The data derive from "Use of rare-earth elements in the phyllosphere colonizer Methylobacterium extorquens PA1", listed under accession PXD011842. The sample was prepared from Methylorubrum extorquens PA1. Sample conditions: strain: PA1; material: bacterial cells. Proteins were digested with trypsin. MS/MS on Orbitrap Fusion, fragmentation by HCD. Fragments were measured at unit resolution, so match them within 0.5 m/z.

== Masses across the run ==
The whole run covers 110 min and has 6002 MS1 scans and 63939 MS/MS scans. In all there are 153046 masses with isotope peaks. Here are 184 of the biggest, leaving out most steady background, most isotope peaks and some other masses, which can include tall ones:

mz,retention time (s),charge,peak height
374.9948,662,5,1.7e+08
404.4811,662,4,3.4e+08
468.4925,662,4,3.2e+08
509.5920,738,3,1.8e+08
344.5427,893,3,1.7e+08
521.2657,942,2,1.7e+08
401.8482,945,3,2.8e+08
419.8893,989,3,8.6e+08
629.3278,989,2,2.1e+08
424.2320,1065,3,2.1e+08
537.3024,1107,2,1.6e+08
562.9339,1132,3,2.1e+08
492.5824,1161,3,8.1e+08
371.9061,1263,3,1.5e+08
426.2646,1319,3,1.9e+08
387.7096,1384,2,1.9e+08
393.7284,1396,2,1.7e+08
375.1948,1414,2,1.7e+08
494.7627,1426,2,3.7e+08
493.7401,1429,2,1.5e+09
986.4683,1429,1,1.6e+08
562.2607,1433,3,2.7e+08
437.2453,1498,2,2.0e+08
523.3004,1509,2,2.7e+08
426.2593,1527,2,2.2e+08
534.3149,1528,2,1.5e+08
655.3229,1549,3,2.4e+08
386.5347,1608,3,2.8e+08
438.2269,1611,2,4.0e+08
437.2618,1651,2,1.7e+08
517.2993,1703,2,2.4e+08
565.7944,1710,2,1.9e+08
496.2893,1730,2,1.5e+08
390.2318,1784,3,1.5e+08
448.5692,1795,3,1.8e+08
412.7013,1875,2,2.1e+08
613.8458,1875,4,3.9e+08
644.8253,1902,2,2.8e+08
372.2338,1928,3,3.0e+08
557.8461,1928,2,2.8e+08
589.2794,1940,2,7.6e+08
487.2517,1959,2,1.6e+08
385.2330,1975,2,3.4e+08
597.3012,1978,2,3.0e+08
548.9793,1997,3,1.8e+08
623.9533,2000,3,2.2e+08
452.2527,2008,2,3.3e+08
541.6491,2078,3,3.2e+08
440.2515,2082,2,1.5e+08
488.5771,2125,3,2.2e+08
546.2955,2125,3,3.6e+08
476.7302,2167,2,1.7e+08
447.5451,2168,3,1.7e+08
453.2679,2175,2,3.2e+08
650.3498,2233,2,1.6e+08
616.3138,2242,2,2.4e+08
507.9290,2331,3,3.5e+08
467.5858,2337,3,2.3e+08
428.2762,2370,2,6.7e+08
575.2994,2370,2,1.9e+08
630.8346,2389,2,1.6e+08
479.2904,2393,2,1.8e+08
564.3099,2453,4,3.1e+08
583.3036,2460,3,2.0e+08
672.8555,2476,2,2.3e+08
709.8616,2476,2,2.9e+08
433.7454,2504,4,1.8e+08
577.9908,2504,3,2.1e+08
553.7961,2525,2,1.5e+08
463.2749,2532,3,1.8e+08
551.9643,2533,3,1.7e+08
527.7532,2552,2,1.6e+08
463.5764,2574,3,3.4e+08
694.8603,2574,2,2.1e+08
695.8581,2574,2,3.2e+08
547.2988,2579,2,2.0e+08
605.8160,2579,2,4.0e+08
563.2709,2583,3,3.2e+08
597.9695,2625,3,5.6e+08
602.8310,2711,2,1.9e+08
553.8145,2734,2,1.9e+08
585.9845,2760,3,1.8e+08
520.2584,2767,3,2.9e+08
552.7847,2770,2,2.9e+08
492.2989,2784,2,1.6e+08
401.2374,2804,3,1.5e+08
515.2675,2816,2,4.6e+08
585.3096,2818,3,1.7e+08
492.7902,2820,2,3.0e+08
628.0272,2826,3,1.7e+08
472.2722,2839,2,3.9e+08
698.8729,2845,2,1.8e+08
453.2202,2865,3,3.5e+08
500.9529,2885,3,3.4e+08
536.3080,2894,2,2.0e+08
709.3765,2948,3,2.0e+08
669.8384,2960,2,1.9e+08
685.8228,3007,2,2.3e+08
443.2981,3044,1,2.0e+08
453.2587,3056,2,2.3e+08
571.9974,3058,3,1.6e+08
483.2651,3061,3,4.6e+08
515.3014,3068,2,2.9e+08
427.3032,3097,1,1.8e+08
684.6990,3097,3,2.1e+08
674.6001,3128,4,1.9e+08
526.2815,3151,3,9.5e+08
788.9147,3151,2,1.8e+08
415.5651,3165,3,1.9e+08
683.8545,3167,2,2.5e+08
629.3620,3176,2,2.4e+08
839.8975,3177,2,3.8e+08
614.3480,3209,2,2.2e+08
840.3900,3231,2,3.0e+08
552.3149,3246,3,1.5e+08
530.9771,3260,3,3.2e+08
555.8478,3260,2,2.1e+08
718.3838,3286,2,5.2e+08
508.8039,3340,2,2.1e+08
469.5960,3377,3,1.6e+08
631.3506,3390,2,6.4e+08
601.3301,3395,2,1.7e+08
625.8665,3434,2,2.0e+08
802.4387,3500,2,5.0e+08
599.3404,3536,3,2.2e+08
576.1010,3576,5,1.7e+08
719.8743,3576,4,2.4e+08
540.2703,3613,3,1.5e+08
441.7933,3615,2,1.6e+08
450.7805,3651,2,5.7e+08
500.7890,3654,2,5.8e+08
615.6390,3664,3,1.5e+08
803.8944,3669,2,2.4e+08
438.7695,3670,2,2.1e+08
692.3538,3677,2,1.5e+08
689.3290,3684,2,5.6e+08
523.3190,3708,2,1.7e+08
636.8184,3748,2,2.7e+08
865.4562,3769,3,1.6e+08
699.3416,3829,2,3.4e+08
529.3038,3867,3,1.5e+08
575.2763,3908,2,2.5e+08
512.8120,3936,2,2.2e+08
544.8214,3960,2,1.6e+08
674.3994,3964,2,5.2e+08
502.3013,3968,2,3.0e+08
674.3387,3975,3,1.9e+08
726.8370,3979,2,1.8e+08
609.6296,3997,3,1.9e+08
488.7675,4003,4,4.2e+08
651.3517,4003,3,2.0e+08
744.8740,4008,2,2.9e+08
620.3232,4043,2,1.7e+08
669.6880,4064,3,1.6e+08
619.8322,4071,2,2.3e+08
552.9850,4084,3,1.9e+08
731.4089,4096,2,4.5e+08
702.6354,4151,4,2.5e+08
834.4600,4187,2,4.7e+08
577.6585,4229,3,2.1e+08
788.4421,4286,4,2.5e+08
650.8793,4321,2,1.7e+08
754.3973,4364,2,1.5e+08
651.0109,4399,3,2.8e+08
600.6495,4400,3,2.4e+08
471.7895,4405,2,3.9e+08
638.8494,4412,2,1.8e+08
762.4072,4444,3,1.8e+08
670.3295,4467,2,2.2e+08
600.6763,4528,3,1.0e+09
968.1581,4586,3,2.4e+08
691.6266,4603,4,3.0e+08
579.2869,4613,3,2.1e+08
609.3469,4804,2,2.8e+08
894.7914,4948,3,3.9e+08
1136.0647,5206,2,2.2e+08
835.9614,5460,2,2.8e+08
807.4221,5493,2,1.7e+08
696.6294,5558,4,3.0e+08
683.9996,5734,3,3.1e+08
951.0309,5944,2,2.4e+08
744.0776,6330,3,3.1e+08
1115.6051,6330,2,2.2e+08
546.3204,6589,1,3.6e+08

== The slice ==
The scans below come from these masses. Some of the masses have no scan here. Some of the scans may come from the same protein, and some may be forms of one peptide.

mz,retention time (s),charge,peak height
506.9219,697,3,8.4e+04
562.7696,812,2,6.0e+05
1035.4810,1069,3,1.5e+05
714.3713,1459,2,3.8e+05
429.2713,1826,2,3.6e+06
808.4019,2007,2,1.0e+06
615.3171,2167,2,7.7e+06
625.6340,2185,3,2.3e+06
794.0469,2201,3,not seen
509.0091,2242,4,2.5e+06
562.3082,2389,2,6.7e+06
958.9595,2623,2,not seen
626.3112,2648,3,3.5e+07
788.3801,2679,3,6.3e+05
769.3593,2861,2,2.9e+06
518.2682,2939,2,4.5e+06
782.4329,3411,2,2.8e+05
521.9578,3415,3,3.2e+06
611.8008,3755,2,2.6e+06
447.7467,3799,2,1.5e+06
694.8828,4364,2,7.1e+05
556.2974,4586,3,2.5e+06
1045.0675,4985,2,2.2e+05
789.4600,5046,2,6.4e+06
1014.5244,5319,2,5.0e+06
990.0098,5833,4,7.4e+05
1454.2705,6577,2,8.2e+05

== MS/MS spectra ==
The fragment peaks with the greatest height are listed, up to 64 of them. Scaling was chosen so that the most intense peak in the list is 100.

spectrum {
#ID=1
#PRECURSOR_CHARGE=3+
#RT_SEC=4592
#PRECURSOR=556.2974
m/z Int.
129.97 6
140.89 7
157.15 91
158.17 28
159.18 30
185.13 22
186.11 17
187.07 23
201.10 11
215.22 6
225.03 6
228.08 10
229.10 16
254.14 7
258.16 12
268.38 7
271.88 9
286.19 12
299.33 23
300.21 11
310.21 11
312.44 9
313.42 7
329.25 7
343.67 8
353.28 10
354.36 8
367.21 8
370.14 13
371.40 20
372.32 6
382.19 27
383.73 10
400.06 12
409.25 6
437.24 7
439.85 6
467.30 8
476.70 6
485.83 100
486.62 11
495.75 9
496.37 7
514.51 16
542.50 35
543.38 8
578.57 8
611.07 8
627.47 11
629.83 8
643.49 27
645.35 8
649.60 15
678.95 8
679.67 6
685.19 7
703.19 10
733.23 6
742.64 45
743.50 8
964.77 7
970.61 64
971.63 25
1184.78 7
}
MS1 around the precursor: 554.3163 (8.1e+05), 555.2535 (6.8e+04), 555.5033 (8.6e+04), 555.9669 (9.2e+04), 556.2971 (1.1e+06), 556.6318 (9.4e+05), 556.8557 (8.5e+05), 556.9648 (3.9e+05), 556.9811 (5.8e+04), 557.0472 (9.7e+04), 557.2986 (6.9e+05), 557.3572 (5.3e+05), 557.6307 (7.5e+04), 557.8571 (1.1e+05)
Peptide: ALNALTLPMVEAMHR
ID confidence: 99%
Annotation:
| m/z | ion |
|---|---|
| 312.44 | y2 |
| 514.51 | y4 |
| 643.49 | y5 |
| 742.64 | y6 |
| 437.24 | y7²⁺ |
| 970.61 | y8 |
| 485.83 | y8²⁺ |
| 542.50 | y9²⁺ |
| 1184.78 | y10 |
| 649.60 | y11²⁺ |
| 685.19 | y12²⁺ |
| 185.13 | b2 |
| 299.33 | b3 |
| 496.37 | y4-H2O |
| 733.23 | y13-H2O²⁺ |
| 353.28 | b4-NH3 |
| 679.67 | b7-H2O |
| 157.15 | a2 or y1-H2O |
| 743.50 | y6 M+1 |
| 971.63 | y8 M+1 |

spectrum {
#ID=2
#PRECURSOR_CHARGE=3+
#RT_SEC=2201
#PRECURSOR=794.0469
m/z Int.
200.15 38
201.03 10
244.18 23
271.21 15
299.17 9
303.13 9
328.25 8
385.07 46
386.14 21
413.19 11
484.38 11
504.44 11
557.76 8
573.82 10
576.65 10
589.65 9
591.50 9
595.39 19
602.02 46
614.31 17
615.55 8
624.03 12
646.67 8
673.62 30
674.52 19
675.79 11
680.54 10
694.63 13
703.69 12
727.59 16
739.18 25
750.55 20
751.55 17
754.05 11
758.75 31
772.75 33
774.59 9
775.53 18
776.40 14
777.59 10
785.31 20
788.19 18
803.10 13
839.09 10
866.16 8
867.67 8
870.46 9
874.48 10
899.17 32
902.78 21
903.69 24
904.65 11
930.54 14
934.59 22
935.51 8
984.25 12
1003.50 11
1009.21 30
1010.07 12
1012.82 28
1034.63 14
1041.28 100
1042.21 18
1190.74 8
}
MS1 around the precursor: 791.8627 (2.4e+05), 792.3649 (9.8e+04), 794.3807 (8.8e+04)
Peptide: GAAVGGVAGHM[+15.9949]AGHGVMGAAAGC[+57.0215]ALGR as its M+1 isotope
ID confidence: 50%
Other contenders: GAAVGGVAGHM[+15.9949]AGHGVMGAAAGC[+57.0215]AIGR as its M+1 isotope [50%]
Annotation (top candidate):
| m/z | ion |
|---|---|
| 775.53 | y8 |
| 903.69 | y10 |
| 1034.63 | y11 |
| 1190.74 | y13 |
| 870.46 | y18²⁺ |
| 899.17 | y19²⁺ |
| 934.59 | y20²⁺ |
| 984.25 | y21²⁺ |
| 1012.82 | y22²⁺ |
| 1041.28 | y23²⁺ |
| 694.63 | y23³⁺ |
| 200.15 | b3 |
| 299.17 | b4 |
| 413.19 | b6 |
| 595.39 | b14²⁺ |
| 624.03 | b15²⁺ |
| 673.62 | b16²⁺ |
| 739.18 | b17²⁺ |
| 803.10 | b19²⁺ |
| 902.78 | b22²⁺ |
| 602.02 | b22³⁺ |
| 758.75 | b18-H2O²⁺ |
| 1009.21 | b24-H2O²⁺ |
| 328.25 | y3-NH3 or a5 |
| 788.19 | parent-H2O³⁺ |
| 904.65 | y10 M+1 |

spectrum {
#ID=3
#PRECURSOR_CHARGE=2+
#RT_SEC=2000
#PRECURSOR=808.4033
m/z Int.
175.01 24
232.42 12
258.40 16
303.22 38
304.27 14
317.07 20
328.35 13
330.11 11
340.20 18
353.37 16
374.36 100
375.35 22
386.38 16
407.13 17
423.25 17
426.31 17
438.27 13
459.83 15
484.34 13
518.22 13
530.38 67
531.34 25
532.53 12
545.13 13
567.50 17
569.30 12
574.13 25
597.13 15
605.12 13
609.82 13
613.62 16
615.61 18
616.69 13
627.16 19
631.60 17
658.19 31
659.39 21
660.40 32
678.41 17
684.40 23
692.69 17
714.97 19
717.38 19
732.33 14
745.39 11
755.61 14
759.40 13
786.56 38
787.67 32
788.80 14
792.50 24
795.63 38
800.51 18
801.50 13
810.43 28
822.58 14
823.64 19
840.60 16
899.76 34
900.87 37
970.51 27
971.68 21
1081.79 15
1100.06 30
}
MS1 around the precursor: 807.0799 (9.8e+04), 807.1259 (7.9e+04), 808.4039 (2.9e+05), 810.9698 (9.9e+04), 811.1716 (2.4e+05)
Peptide: GMSGGQQALQQGVAQR
ID confidence: 99%
Annotation:
| m/z | ion |
|---|---|
| 175.01 | y1 |
| 303.22 | y2 |
| 374.36 | y3 |
| 530.38 | y5 |
| 658.19 | y6 |
| 786.56 | y7 |
| 899.76 | y8 |
| 970.51 | y9 |
| 518.22 | b6 |
| 717.38 | b8 |
| 375.35 | y3 M+1 |
| 531.34 | y5 M+1 |
| 971.68 | y9 M+1 |

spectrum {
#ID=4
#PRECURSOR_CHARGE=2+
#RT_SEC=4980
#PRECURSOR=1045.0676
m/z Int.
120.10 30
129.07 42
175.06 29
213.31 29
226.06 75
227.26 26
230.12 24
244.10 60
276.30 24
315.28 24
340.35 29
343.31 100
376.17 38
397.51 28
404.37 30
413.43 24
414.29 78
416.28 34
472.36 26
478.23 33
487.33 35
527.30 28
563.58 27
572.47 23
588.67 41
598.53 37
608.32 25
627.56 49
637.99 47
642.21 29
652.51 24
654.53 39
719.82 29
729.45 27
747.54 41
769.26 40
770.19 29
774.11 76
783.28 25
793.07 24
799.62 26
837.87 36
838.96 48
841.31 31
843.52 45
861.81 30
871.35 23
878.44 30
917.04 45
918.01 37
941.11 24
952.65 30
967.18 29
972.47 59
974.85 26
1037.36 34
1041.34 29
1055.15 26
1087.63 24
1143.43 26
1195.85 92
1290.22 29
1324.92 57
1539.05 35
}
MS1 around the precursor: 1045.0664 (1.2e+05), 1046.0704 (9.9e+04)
Peptide: AGQFFTIEPMINLGRPAVK
ID confidence: 99%
Annotation:
| m/z | ion |
|---|---|
| 414.29 | y4 |
| 627.56 | y6 |
| 1195.85 | y11 |
| 598.53 | y11²⁺ |
| 1324.92 | y12 |
| 719.82 | y13²⁺ |
| 1539.05 | y14 |
| 843.52 | y15²⁺ |
| 917.04 | y16²⁺ |
| 129.07 | b2 |
| 404.37 | b4 |
| 652.51 | b6 |
| 747.54 | b7-H2O |
| 120.10 | imm(F) |

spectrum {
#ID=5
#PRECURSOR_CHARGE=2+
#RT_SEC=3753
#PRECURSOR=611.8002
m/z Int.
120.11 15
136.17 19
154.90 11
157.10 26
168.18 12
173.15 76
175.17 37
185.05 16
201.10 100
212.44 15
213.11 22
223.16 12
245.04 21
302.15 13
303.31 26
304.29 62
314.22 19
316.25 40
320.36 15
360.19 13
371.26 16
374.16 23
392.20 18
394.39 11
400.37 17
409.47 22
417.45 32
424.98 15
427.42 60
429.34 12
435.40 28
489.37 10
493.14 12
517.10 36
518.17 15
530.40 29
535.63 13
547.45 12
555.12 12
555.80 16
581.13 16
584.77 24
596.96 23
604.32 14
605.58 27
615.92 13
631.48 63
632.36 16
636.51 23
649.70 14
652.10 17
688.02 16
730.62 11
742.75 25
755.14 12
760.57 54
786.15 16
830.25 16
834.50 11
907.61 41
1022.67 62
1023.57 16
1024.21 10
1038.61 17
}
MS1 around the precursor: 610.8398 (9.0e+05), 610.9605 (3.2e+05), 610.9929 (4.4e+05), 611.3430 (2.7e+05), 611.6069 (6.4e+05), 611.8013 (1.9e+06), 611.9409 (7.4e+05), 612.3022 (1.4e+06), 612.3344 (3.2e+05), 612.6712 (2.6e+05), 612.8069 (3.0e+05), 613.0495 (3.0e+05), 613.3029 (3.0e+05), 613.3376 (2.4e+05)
Peptide: AEDFETLIER
ID confidence: 50%
Other contenders: AEDFETIIER [50%]
Annotation (top candidate):
| m/z | ion |
|---|---|
| 175.17 | y1 |
| 304.29 | y2 |
| 417.45 | y3 |
| 530.40 | y4 |
| 631.48 | y5 |
| 760.57 | y6 |
| 907.61 | y7 |
| 1022.67 | y8 |
| 201.10 | b2 |
| 316.25 | b3 |
| 400.37 | y3-NH3 |
| 173.15 | a2 |
| 435.40 | a4 |
| 120.11 | imm(F) |
| 632.36 | y5 M+1 |
| 1023.57 | y8 M+1 |

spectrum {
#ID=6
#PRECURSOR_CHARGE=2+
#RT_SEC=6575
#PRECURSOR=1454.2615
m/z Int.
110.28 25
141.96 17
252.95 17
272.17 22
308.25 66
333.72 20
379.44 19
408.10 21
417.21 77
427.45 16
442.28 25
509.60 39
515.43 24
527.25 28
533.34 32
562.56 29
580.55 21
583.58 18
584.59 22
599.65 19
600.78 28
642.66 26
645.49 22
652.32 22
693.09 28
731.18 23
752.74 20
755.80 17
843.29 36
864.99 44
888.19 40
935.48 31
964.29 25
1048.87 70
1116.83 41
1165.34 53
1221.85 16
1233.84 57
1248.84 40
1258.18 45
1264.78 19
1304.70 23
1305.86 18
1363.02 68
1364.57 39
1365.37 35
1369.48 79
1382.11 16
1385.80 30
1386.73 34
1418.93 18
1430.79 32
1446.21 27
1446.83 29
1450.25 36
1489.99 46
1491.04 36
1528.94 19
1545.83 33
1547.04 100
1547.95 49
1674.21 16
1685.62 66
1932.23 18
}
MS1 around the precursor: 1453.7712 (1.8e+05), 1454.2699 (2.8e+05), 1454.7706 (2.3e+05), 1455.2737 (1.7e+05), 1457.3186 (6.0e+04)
Peptide: no confident match

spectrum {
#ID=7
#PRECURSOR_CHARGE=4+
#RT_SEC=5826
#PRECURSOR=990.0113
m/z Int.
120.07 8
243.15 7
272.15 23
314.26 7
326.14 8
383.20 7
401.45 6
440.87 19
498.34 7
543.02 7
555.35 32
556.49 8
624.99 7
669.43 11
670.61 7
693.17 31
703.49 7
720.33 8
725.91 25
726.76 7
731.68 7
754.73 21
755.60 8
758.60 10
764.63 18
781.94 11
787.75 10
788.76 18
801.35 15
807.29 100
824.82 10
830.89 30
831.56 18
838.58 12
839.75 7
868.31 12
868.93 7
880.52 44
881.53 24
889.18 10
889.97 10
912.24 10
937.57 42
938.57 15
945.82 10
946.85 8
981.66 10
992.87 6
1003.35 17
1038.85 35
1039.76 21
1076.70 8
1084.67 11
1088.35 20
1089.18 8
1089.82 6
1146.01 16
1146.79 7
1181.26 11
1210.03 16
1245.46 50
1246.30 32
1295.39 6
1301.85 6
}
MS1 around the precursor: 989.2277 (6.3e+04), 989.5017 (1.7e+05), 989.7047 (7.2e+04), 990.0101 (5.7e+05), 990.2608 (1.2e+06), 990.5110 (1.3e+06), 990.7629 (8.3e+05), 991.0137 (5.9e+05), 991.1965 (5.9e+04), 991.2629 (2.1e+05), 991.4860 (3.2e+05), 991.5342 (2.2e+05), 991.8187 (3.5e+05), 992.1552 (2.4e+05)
Peptide: AVIIDKDNRPAWQPATLDAVDAGAIEAAFGPLDGPEPR
ID confidence: 99%
Annotation:
| m/z | ion |
|---|---|
| 272.15 | y2 |
| 401.45 | y3 |
| 498.34 | y4 |
| 555.35 | y5 |
| 880.52 | y8 |
| 440.87 | y8²⁺ |
| 937.57 | y9 |
| 1084.67 | y10 |
| 543.02 | y10²⁺ |
| 754.73 | b13²⁺ |
| 838.58 | b15²⁺ |
| 889.18 | b16²⁺ |
| 945.82 | b17²⁺ |
| 1003.35 | b18²⁺ |
| 1038.85 | b19²⁺ |
| 693.17 | b19³⁺ |
| 1088.35 | b20²⁺ |
| 1146.01 | b21²⁺ |
| 1181.26 | b22²⁺ |
| 1210.03 | b23²⁺ |
| 1245.46 | b24²⁺ |
| 1301.85 | b25²⁺ |
| 868.31 | b25³⁺ |
| 383.20 | y3-H2O |
| 120.07 | imm(F) |
| 556.49 | y5 M+1 |
| 881.53 | y8 M+1 |
| 938.57 | y9 M+1 |

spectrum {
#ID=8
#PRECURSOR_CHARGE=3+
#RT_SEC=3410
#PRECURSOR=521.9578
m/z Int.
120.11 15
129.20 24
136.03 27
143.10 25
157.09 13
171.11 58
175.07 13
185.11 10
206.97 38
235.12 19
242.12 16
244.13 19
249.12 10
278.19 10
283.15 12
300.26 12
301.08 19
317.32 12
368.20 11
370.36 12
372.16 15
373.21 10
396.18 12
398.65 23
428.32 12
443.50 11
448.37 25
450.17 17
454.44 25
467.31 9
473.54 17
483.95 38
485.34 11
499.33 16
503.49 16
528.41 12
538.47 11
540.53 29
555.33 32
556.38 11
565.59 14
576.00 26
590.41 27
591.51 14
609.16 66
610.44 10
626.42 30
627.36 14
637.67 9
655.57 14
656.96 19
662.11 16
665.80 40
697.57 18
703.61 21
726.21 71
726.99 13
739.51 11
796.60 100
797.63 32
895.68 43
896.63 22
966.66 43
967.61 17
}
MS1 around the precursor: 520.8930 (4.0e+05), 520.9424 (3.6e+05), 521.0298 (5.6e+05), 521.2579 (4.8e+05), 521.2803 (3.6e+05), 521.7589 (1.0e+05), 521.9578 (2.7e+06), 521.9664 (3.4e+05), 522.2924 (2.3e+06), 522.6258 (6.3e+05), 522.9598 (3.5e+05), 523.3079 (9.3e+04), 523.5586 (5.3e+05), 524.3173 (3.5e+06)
Peptide: IGAGDALAVGLATHAAR
ID confidence: 99%
Annotation:
| m/z | ion |
|---|---|
| 175.07 | y1 |
| 317.32 | y3 |
| 454.44 | y4 |
| 555.33 | y5 |
| 626.42 | y6 |
| 739.51 | y7 |
| 796.60 | y8 |
| 895.68 | y9 |
| 448.37 | y9²⁺ |
| 966.66 | y10 |
| 483.95 | y10²⁺ |
| 540.53 | y11²⁺ |
| 576.00 | y12²⁺ |
| 662.11 | y14²⁺ |
| 697.57 | y15²⁺ |
| 726.21 | y16²⁺ |
| 171.11 | b2 |
| 242.12 | b3 |
| 485.34 | b6 |
| 467.31 | b6-H2O |
| 556.38 | y5 M+1 |
| 627.36 | y6 M+1 |
| 797.63 | y8 M+1 |
| 896.63 | y9 M+1 |
| 967.61 | y10 M+1 |

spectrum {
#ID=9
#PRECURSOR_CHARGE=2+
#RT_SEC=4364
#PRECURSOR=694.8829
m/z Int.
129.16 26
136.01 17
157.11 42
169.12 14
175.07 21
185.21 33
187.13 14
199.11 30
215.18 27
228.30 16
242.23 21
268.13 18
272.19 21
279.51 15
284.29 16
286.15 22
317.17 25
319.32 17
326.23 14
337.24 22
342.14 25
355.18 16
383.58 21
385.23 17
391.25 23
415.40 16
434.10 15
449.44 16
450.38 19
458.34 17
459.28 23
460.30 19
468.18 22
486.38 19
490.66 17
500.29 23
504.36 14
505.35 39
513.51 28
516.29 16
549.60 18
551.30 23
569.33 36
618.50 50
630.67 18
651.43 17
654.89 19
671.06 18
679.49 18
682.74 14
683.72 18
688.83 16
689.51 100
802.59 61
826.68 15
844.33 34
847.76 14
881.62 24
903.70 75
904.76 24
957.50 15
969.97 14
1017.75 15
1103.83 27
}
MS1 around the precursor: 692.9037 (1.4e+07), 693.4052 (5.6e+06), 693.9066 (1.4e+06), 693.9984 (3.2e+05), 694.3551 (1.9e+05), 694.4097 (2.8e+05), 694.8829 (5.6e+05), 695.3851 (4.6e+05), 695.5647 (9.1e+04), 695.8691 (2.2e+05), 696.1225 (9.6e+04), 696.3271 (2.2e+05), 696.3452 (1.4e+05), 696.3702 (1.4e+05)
Peptide: SPTSLTIALAQMR
ID confidence: 99%
Annotation:
| m/z | ion |
|---|---|
| 505.35 | y4 |
| 618.50 | y5 |
| 689.51 | y6 |
| 802.59 | y7 |
| 903.70 | y8 |
| 1103.83 | y10 |
| 185.21 | b2 |
| 286.15 | b3 |
| 486.38 | b5 |
| 355.18 | b4-H2O |
| 569.33 | b6-H2O |
| 458.34 | a5 |
| 157.11 | a2 or y1-H2O |
| 904.76 | y8 M+1 |

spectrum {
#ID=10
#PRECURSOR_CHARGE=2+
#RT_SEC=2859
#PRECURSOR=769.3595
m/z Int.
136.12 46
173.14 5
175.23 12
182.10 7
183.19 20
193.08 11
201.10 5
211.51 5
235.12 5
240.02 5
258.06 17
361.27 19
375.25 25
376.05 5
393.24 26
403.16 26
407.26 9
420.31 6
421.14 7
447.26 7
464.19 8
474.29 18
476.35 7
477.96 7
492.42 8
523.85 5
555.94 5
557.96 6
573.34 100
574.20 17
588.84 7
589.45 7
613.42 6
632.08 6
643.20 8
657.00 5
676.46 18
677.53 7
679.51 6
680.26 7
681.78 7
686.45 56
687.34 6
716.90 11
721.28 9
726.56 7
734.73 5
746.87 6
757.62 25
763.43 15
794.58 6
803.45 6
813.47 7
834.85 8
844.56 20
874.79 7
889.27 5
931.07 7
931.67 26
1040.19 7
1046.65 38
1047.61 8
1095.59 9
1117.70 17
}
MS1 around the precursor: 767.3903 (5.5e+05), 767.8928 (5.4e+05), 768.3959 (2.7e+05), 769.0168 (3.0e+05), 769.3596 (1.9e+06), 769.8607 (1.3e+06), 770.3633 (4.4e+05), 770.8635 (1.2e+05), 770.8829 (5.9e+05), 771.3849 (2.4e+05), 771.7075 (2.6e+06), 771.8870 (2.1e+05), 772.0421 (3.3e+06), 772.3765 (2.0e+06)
Peptide: EAGYADSSALPDSVR
ID confidence: 99%
Annotation:
| m/z | ion |
|---|---|
| 175.23 | y1 |
| 361.27 | y3 |
| 476.35 | y4 |
| 573.34 | y5 |
| 686.45 | y6 |
| 757.62 | y7 |
| 844.56 | y8 |
| 931.67 | y9 |
| 1046.65 | y10 |
| 523.85 | y10²⁺ |
| 1117.70 | y11 |
| 201.10 | b2 |
| 258.06 | b3 |
| 421.14 | b4 |
| 492.42 | b5 |
| 183.19 | b2-H2O |
| 403.16 | b4-H2O |
| 474.29 | b5-H2O |
| 589.45 | b6-H2O |
| 676.46 | b7-H2O |
| 763.43 | b8-H2O |
| 173.14 | a2 |
| 393.24 | a4 |
| 464.19 | a5 |
| 136.12 | imm(Y) |
| 574.20 | y5 M+1 |
| 677.53 | b7-H2O M+1 |
| 687.34 | y6 M+1 |
| 1047.61 | y10 M+1 |

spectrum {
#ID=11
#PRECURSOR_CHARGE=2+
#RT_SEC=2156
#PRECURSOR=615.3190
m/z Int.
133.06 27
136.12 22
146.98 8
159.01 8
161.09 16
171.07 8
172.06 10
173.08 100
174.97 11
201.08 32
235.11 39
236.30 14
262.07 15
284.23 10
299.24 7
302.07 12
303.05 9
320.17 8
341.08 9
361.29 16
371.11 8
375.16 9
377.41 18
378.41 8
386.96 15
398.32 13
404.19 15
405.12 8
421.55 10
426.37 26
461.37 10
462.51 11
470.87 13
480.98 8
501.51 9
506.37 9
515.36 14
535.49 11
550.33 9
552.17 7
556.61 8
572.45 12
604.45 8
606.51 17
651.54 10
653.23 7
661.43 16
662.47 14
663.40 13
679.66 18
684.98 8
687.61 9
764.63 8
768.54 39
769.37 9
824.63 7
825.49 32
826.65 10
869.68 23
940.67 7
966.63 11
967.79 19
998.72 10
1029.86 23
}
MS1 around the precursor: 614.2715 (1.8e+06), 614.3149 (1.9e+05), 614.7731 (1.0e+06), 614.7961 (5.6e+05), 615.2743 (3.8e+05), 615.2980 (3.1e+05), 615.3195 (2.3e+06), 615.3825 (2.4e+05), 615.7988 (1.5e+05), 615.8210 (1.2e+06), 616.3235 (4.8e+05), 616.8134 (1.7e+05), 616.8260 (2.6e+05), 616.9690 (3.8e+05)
Peptide: SIC[+57.0215]TPRPVSAAA
ID confidence: 99%
Annotation:
| m/z | ion |
|---|---|
| 161.09 | y2 |
| 515.36 | y6 |
| 768.54 | y8 |
| 869.68 | y9 |
| 201.08 | b2 |
| 361.29 | b3 |
| 462.51 | b4 |
| 998.72 | b9 |
| 173.08 | a2 |
| 606.51 | parent-H2O²⁺ |
| 769.37 | y8 M+1 |

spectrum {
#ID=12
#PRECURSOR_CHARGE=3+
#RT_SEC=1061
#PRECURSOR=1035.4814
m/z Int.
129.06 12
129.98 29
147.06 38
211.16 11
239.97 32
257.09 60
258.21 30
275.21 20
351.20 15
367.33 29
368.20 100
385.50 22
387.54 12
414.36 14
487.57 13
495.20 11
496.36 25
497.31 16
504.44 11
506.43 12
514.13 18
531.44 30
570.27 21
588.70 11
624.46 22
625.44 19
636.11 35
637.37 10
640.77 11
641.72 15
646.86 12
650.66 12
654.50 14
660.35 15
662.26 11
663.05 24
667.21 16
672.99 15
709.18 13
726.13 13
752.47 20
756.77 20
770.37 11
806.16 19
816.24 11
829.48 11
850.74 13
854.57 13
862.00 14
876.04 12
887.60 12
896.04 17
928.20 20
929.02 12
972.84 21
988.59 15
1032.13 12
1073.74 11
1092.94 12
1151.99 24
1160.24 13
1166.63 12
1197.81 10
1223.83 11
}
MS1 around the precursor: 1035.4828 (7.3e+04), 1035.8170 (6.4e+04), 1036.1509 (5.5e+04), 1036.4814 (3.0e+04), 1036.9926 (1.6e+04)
Peptide: no confident match

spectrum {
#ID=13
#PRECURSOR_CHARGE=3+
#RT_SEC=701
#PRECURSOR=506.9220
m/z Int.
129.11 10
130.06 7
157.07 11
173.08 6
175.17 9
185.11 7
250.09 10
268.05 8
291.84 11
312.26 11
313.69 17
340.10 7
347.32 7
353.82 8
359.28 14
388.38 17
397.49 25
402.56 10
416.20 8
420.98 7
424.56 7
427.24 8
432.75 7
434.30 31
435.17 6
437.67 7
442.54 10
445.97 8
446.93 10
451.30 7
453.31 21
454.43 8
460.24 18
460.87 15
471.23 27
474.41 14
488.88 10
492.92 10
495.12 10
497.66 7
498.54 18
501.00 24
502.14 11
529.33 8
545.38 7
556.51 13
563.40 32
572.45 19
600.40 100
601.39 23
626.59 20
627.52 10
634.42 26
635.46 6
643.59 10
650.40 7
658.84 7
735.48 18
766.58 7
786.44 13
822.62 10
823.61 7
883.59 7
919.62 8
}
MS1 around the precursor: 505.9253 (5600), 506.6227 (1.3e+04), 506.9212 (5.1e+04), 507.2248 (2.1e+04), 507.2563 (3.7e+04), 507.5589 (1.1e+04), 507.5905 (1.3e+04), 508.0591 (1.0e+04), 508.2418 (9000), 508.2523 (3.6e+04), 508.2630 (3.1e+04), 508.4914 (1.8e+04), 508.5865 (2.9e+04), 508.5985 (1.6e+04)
Peptide: RAAATEPSTAESTAR
ID confidence: 99%
Annotation:
| m/z | ion |
|---|---|
| 175.17 | y1 |
| 347.32 | y3 |
| 434.30 | y4 |
| 563.40 | y5 |
| 634.42 | y6 |
| 735.48 | y7 |
| 822.62 | y8 |
| 919.62 | y9 |
| 460.24 | y9²⁺ |
| 471.23 | b5 |
| 600.40 | b6 |
| 545.38 | y5-H2O |
| 451.30 | y9-H2O²⁺ |
| 453.31 | b5-H2O |
| 129.11 | a1 |
| 501.00 | parent-H2O³⁺ |
| 435.17 | y4 M+1 |
| 454.43 | b5-H2O M+1 |
| 601.39 | b6 M+1 |
| 635.46 | y6 M+1 |

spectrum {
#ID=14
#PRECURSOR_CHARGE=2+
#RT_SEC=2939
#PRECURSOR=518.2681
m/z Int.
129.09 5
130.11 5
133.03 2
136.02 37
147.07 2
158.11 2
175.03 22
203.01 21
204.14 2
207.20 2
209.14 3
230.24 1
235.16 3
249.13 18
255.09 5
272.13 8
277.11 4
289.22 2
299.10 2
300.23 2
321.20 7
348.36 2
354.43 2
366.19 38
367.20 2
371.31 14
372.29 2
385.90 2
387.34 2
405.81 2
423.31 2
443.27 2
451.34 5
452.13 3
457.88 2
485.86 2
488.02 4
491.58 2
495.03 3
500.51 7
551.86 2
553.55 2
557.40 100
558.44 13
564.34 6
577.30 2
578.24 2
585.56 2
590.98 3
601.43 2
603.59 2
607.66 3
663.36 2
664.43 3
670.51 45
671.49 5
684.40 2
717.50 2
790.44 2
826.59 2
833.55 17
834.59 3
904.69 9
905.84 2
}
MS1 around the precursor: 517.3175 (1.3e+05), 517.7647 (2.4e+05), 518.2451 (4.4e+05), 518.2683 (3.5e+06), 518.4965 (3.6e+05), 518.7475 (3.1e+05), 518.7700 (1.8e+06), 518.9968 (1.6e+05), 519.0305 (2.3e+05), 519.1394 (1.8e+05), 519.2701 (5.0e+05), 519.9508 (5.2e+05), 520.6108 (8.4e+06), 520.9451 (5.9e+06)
Peptide: MAYIGEVPR
ID confidence: 99%
Annotation:
| m/z | ion |
|---|---|
| 272.13 | y2 |
| 371.31 | y3 |
| 500.51 | y4 |
| 557.40 | y5 |
| 670.51 | y6 |
| 833.55 | y7 |
| 904.69 | y8 |
| 203.01 | b2 |
| 366.19 | b3 |
| 158.11 | y1-NH3 |
| 451.34 | a4 |
| 175.03 | y1 or a2 |
| 136.02 | imm(Y) |
| 367.20 | b3 M+1 |
| 372.29 | y3 M+1 |
| 558.44 | y5 M+1 |
| 671.49 | y6 M+1 |
| 834.59 | y7 M+1 |
| 905.84 | y8 M+1 |

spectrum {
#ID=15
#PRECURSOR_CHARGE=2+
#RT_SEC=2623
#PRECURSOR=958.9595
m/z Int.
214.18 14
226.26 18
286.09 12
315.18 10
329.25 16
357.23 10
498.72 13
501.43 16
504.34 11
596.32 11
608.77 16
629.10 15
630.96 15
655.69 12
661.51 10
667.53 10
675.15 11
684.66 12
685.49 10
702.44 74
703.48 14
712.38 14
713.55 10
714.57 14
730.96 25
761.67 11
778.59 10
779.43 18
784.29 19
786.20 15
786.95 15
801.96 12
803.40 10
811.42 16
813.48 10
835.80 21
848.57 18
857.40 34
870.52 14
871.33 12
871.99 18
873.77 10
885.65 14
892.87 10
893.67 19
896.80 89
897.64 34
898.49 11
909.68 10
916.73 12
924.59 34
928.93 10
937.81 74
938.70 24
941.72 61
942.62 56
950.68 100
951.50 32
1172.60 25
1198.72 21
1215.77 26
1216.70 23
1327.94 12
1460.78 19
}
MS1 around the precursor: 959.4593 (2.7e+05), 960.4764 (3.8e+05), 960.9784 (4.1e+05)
Peptide: [+43.0058]-GLDQPKPHGLETNGPQAD
ID confidence: 35%
Annotation:
| m/z | ion |
|---|---|
| 702.44 | y7 |
| 1460.78 | y14 |
| 730.96 | y14²⁺ |
| 214.18 | b2 |
| 329.25 | b3 |
| 779.43 | b7 |
| 916.73 | b8 |
| 1215.77 | b11 |
| 857.40 | b16²⁺ |
| 315.18 | y3-H2O |
| 813.48 | y8-H2O |
| 761.67 | b7-H2O |
| 1198.72 | b11-NH3 |
| 703.48 | y7 M+1 |
| 1216.70 | b11 M+1 |

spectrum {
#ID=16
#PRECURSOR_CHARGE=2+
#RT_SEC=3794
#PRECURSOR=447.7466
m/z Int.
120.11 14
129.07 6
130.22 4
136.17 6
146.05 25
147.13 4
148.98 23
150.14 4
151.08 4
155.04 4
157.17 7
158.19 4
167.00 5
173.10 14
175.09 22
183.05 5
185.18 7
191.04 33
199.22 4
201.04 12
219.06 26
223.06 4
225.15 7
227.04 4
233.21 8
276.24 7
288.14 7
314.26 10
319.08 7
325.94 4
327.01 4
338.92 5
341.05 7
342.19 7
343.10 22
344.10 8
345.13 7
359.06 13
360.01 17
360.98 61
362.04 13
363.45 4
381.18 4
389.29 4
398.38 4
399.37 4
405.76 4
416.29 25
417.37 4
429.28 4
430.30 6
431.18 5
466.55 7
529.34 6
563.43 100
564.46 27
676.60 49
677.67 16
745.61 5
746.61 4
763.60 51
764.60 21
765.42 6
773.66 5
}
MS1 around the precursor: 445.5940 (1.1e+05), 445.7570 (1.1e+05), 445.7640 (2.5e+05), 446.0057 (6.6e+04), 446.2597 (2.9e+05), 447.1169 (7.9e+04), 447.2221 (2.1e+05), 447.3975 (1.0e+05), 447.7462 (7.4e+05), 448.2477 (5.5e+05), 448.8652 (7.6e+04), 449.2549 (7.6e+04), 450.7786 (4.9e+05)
Peptide: MSIFQIR
ID confidence: 99%
Annotation:
| m/z | ion |
|---|---|
| 175.09 | y1 |
| 288.14 | y2 |
| 416.29 | y3 |
| 563.43 | y4 |
| 676.60 | y5 |
| 763.60 | y6 |
| 219.06 | b2 |
| 157.17 | y1-H2O |
| 398.38 | y3-H2O |
| 201.04 | b2-H2O |
| 314.26 | b3-H2O |
| 191.04 | a2 |
| 120.11 | imm(F) |
| 417.37 | y3 M+1 |
| 564.46 | y4 M+1 |
| 677.67 | y5 M+1 |
| 764.60 | y6 M+1 |

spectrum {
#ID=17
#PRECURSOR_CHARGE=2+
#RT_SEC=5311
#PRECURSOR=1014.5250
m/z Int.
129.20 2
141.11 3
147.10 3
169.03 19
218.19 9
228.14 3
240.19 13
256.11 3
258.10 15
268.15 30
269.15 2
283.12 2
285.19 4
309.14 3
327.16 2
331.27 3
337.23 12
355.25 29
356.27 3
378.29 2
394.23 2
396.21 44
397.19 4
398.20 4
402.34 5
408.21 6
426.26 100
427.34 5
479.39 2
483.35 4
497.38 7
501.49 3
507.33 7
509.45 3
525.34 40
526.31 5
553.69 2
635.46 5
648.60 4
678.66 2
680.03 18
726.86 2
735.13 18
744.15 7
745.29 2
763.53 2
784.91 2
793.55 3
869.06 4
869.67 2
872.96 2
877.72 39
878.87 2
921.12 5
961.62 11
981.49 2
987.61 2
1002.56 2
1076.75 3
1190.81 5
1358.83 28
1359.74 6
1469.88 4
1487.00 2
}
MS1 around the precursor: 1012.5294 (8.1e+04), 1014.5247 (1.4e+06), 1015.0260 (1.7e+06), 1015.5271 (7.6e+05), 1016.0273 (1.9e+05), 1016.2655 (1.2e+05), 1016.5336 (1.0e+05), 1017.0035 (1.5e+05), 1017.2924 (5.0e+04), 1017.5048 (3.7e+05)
Peptide: APVAGERRGPFSYDVAAHK
ID confidence: 90%
Annotation:
| m/z | ion |
|---|---|
| 147.10 | y1 |
| 355.25 | y3 |
| 426.26 | y4 |
| 525.34 | y5 |
| 169.03 | b2 |
| 268.15 | b3 |
| 396.21 | b5 |
| 129.20 | y1-H2O |
| 337.23 | y3-H2O |
| 408.21 | y4-H2O |
| 378.29 | b5-H2O |
| 141.11 | a2 |
| 240.19 | a3 |
| 497.38 | a6 |
| 356.27 | y3 M+1 |
| 397.19 | b5 M+1 |
| 427.34 | y4 M+1 |
| 526.31 | y5 M+1 |

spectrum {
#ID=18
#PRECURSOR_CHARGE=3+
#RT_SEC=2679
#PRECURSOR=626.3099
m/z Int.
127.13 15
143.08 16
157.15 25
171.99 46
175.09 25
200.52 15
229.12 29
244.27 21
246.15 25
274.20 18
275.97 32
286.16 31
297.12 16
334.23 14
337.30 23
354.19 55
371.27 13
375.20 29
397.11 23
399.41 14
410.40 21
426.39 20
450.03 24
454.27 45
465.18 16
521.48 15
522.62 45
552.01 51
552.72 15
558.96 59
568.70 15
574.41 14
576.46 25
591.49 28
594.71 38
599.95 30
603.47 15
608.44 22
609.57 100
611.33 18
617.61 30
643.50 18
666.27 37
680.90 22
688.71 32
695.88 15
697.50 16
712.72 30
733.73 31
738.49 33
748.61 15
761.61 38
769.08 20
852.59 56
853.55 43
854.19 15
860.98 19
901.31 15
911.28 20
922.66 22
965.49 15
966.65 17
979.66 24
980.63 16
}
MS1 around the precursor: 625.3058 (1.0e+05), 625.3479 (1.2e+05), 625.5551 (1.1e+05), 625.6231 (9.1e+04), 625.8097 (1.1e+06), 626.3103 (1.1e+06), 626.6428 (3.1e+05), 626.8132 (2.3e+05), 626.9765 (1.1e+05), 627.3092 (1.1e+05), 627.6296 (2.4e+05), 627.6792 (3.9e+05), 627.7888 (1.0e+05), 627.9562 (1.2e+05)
Peptide: RAPEPPIHGPEGFEGMR
ID confidence: 99%
Annotation:
| m/z | ion |
|---|---|
| 175.09 | y1 |
| 558.96 | y10²⁺ |
| 712.72 | y13²⁺ |
| 860.98 | y16²⁺ |
| 454.27 | b4 |
| 761.61 | b7 |
| 450.03 | b8²⁺ |
| 591.49 | b11²⁺ |
| 157.15 | y1-H2O |
| 297.12 | a3 |

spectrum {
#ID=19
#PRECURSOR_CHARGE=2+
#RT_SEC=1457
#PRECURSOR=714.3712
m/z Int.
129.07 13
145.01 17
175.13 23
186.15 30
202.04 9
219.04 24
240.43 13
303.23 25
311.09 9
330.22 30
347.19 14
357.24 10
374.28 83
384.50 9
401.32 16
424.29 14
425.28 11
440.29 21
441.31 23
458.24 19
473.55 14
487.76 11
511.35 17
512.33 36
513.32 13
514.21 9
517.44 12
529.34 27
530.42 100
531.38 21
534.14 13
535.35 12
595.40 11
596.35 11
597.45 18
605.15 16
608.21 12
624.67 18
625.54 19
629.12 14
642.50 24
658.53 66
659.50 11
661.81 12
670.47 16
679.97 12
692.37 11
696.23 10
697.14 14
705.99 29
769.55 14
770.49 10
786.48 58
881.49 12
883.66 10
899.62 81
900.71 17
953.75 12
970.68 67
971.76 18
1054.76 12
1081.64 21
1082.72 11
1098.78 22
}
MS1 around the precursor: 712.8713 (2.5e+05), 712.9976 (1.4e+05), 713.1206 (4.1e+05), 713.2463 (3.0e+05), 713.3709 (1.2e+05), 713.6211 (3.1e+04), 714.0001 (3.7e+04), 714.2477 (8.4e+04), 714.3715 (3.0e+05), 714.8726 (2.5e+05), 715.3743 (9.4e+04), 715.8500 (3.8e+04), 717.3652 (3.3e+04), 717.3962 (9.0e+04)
Against scan 3, the neutral mass is about 188.06 Da lighter. The peaks in common include scan 3's y1, y2, y3, y5, y6, y7, y8 and y9. Shifted by that mass: scan 3's b6 to 330.22 (b4 here), b8 to 529.34 (b6 here).
Peptide: SGGQQALQQGVAQR
ID confidence: 99%
Annotation:
| m/z | ion |
|---|---|
| 175.13 | y1 |
| 303.23 | y2 |
| 374.28 | y3 |
| 530.42 | y5 |
| 658.53 | y6 |
| 786.48 | y7 |
| 899.62 | y8 |
| 970.68 | y9 |
| 1098.78 | y10 |
| 145.01 | b2 |
| 202.04 | b3 |
| 330.22 | b4 |
| 458.24 | b5 |
| 529.34 | b6 |
| 1054.76 | b11 |
| 357.24 | y3-NH3 |
| 1081.64 | y10-NH3 |
| 440.29 | b5-H2O |
| 441.31 | b5-NH3 |
| 511.35 | b6-H2O |
| 881.49 | b9-NH3 |
| 512.33 | b6-NH3 or y5-H2O |
| 642.50 | b7 or y12²⁺ |
| 531.38 | y5 M+1 |
| 659.50 | y6 M+1 |
| 900.71 | y8 M+1 |
| 971.76 | y9 M+1 |
| 1082.72 | y10-NH3 M+1 |

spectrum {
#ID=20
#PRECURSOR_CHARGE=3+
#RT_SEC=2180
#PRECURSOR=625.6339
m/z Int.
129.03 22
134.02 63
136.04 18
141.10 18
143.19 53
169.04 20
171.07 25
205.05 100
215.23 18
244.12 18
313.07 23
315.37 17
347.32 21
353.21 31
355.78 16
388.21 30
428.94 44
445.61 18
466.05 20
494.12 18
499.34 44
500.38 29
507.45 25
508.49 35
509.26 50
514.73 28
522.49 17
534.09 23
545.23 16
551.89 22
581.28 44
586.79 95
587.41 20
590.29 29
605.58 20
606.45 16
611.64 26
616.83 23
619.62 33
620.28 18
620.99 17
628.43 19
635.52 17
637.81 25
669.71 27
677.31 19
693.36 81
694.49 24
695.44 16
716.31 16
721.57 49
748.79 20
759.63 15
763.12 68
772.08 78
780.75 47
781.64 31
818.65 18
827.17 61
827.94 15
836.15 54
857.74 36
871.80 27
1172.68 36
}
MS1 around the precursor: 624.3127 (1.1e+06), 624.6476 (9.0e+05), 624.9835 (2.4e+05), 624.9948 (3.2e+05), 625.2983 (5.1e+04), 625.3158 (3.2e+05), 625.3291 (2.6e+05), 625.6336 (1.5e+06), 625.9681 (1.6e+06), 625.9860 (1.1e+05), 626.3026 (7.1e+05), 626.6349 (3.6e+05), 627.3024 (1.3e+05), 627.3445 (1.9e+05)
Peptide: GLDQPKPHGLETN[+0.9840]GPQAD
ID confidence: 75%
Other contenders: GLDQPKPHGLETNGPQ[+0.9840]AD [5%]
Annotation (top candidate):
| m/z | ion |
|---|---|
| 134.02 | y1 |
| 205.05 | y2 |
| 171.07 | b2 |
| 466.05 | b9²⁺ |
| 522.49 | b10²⁺ |
| 1172.68 | b11 |
| 586.79 | b11²⁺ |
| 637.81 | b12²⁺ |
| 772.08 | b15²⁺ |
| 836.15 | b16²⁺ |
| 871.80 | b17²⁺ |
| 581.28 | b17³⁺ |
| 494.12 | b5-NH3 |
| 628.43 | b12-H2O²⁺ |
| 143.19 | a2 |
| 619.62 | parent-H2O³⁺ |

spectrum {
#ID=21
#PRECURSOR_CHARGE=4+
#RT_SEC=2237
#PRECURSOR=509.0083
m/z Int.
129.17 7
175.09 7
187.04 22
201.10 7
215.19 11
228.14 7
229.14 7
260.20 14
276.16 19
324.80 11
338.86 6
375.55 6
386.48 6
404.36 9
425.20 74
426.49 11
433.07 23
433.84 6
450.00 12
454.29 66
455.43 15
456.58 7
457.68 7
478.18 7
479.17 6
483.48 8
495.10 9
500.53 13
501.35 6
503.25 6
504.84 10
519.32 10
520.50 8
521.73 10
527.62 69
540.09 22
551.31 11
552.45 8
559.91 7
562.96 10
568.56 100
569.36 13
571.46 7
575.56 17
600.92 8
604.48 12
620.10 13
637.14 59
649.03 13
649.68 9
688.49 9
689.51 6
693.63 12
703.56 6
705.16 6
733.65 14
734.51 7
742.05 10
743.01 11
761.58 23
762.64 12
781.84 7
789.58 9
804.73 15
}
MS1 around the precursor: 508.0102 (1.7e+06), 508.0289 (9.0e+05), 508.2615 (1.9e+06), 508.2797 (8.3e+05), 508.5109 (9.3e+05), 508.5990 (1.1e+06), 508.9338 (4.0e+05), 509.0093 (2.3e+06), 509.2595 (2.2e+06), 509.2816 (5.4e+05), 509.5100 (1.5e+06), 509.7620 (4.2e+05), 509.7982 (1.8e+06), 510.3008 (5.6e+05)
Against scan 18, this peptide measures about 156.10 Da heavier. Shared peaks include that scan's b4, b7, b8²⁺ and y1. Shifted by that mass, divided by the ion's charge: that scan's y10²⁺ to 637.14 (y11²⁺ here).
Peptide: RAPEPPIHGPEGFEGMRR
ID confidence: 99%
Annotation:
| m/z | ion |
|---|---|
| 175.09 | y1 |
| 519.32 | y4 |
| 260.20 | y4²⁺ |
| 540.09 | y9²⁺ |
| 637.14 | y11²⁺ |
| 425.20 | y11³⁺ |
| 742.05 | y13²⁺ |
| 495.10 | y13³⁺ |
| 527.62 | y14³⁺ |
| 228.14 | b2 |
| 454.29 | b4 |
| 551.31 | b5 |
| 276.16 | b5²⁺ |
| 761.58 | b7 |
| 450.00 | b8²⁺ |
| 620.10 | b12²⁺ |
| 129.17 | a1 |
| 324.80 | b6²⁺ or y5²⁺ |
| 568.56 | y10²⁺ or b16³⁺ |
| 693.63 | b13²⁺ or y12²⁺ |
| 504.84 | parent-H2O⁴⁺ |
| 455.43 | b4 M+1 |
| 762.64 | b7 M+1 |

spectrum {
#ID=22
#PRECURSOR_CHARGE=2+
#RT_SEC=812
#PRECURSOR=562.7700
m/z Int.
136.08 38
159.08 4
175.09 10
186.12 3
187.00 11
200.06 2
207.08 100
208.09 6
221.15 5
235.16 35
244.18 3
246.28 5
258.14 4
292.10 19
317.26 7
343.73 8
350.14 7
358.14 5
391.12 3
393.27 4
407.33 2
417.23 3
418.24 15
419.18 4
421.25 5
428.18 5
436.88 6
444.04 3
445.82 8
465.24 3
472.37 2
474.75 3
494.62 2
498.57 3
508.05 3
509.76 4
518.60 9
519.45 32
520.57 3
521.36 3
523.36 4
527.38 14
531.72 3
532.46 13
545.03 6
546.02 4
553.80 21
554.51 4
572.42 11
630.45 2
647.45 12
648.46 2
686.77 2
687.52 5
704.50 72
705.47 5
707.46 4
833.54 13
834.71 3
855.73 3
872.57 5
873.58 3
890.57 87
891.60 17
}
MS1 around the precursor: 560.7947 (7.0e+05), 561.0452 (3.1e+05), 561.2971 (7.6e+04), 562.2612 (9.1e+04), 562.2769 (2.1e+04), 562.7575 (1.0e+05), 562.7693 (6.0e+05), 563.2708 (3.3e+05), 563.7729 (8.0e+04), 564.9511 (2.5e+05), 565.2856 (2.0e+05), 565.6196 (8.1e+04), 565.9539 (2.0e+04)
Peptide: AYGEGQTTAAR
ID confidence: 99%
Annotation:
| m/z | ion |
|---|---|
| 175.09 | y1 |
| 246.28 | y2 |
| 317.26 | y3 |
| 418.24 | y4 |
| 519.45 | y5 |
| 647.45 | y6 |
| 704.50 | y7 |
| 833.54 | y8 |
| 890.57 | y9 |
| 527.38 | y10²⁺ |
| 235.16 | b2 |
| 292.10 | b3 |
| 421.25 | b4 |
| 707.46 | b7 |
| 630.45 | y6-NH3 |
| 872.57 | y9-H2O |
| 518.60 | y10-H2O²⁺ |
| 207.08 | a2 |
| 393.27 | a4 |
| 553.80 | parent-H2O²⁺ |
| 136.08 | imm(Y) |
| 419.18 | y4 M+1 |
| 520.57 | y5 M+1 |
| 648.46 | y6 M+1 |
| 705.47 | y7 M+1 |
| 834.71 | y8 M+1 |
| 891.60 | y9 M+1 |

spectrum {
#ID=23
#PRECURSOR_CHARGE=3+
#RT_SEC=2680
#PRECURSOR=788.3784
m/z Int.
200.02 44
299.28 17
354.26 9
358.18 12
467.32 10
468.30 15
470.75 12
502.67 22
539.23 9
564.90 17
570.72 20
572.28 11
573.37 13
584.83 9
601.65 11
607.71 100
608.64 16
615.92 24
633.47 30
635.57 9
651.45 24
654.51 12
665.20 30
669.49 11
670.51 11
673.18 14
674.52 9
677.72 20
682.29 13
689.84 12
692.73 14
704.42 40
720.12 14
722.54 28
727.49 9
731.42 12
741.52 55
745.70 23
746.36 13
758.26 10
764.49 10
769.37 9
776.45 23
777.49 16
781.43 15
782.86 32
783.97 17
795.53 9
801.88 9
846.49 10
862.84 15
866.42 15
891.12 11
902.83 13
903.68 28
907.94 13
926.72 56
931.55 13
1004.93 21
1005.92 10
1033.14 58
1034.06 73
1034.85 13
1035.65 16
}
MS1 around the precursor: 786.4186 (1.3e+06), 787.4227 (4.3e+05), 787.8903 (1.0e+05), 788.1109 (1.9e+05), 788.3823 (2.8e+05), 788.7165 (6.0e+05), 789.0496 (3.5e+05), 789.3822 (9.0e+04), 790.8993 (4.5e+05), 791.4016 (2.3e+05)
Peptide: GAAVGGVAGHMAGHGVMGAAAGC[+57.0215]ALGR
ID confidence: 50%
Other contenders: GAAVGGVAGHMAGHGVMGAAAGC[+57.0215]AIGR [50%]
Annotation (top candidate):
| m/z | ion |
|---|---|
| 633.47 | y6 |
| 704.42 | y7 |
| 846.49 | y9 |
| 903.68 | y10 |
| 862.84 | y18²⁺ |
| 891.12 | y19²⁺ |
| 926.72 | y20²⁺ |
| 1004.93 | y22²⁺ |
| 1033.14 | y23²⁺ |
| 200.02 | b3 |
| 299.28 | b4 |
| 615.92 | b15²⁺ |
| 665.20 | b16²⁺ |
| 782.86 | parent-H2O³⁺ |

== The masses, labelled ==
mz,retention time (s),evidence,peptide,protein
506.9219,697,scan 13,RAAATEPSTAESTAR,HTH araC/xylS-type domain-containing protein (A0A2N9AY93)
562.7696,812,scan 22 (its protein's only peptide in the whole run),AYGEGQTTAAR,amiF (rests on one peptide)
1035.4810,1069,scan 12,no label,-
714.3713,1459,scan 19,SGGQQALQQGVAQR,3-hydroxyisobutyryl-CoA hydrolase (B7KPY8)
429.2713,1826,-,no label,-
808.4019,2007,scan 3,GMSGGQQALQQGVAQR,3-hydroxyisobutyryl-CoA hydrolase (B7KPY8)
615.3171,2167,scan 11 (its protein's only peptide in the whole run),SIC[+57.0215]TPRPVSAAA,lpxA (rests on one peptide)
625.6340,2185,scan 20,GLDQPKPHGLETN[+0.9840]GPQAD (uncertain),"map, if the peptide is right"
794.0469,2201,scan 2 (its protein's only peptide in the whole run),GAAVGGVAGHM[+15.9949]AGHGVMGAAAGC[+57.0215]ALGR as its M+1 isotope (I or L uncertain),17 kDa surface antigen (A0AAX3WIS2) (rests on one peptide)
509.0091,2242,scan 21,RAPEPPIHGPEGFEGMRR,map
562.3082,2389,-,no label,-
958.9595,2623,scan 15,[+43.0058]-GLDQPKPHGLETNGPQAD (only a guess),"map, if the peptide is right"
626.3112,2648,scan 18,RAPEPPIHGPEGFEGMR,map
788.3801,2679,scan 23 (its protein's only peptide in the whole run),GAAVGGVAGHMAGHGVMGAAAGC[+57.0215]ALGR (I or L uncertain),17 kDa surface antigen (A0AAX3WIS2) (rests on one peptide)
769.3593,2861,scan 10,EAGYADSSALPDSVR,Uncharacterized protein (A0A1S1NQS6)
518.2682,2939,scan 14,MAYIGEVPR,map
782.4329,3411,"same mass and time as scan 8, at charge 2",IGAGDALAVGLATHAAR,3-hydroxyisobutyryl-CoA hydrolase (B7KPY8)
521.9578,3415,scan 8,IGAGDALAVGLATHAAR,3-hydroxyisobutyryl-CoA hydrolase (B7KPY8)
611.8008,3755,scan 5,AEDFETLIER (I or L uncertain),3-hydroxyisobutyryl-CoA hydrolase (B7KPY8)
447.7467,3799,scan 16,MSIFQIR,Uncharacterized protein (A0A1S1NQS6)
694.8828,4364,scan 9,SPTSLTIALAQMR,3-hydroxyisobutyryl-CoA hydrolase (B7KPY8)
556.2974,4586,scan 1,ALNALTLPMVEAMHR,3-hydroxyisobutyryl-CoA hydrolase (B7KPY8)
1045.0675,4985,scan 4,AGQFFTIEPMINLGRPAVK,map
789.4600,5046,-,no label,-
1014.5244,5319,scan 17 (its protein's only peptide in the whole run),APVAGERRGPFSYDVAAHK,Apolipoprotein A1/A4/E (A0A2N9AJV8) (rests on one peptide)
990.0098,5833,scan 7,AVIIDKDNRPAWQPATLDAVDAGAIEAAFGPLDGPEPR,a variant or close relative of 3-hydroxyisobutyryl-CoA hydrolase (B7KPY8)
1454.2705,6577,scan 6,no label,-

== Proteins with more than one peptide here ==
- Scans 1, 3, 5, 7, 8, 9 and 19: 7 peptides of 3-hydroxyisobutyryl-CoA hydrolase (Mchl_4607, B7KPY8, Methylorubrum extorquens) or of its close relatives.
- Scans 4, 14, 18 and 21: 4 peptides of Methionine aminopeptidase (map, A0AAX3WL70, Methylorubrum extorquens). These scans cover residues 14-31, 125-133 and 210-228 of its 284 residues. Scans 15 and 20 may belong here too.
- Scans 10 and 16: 2 peptides of Uncharacterized protein (BK022_27335, A0A1S1NQS6, Methylorubrum extorquens). These scans cover residues 1-7 and 33-47 of its 60 residues.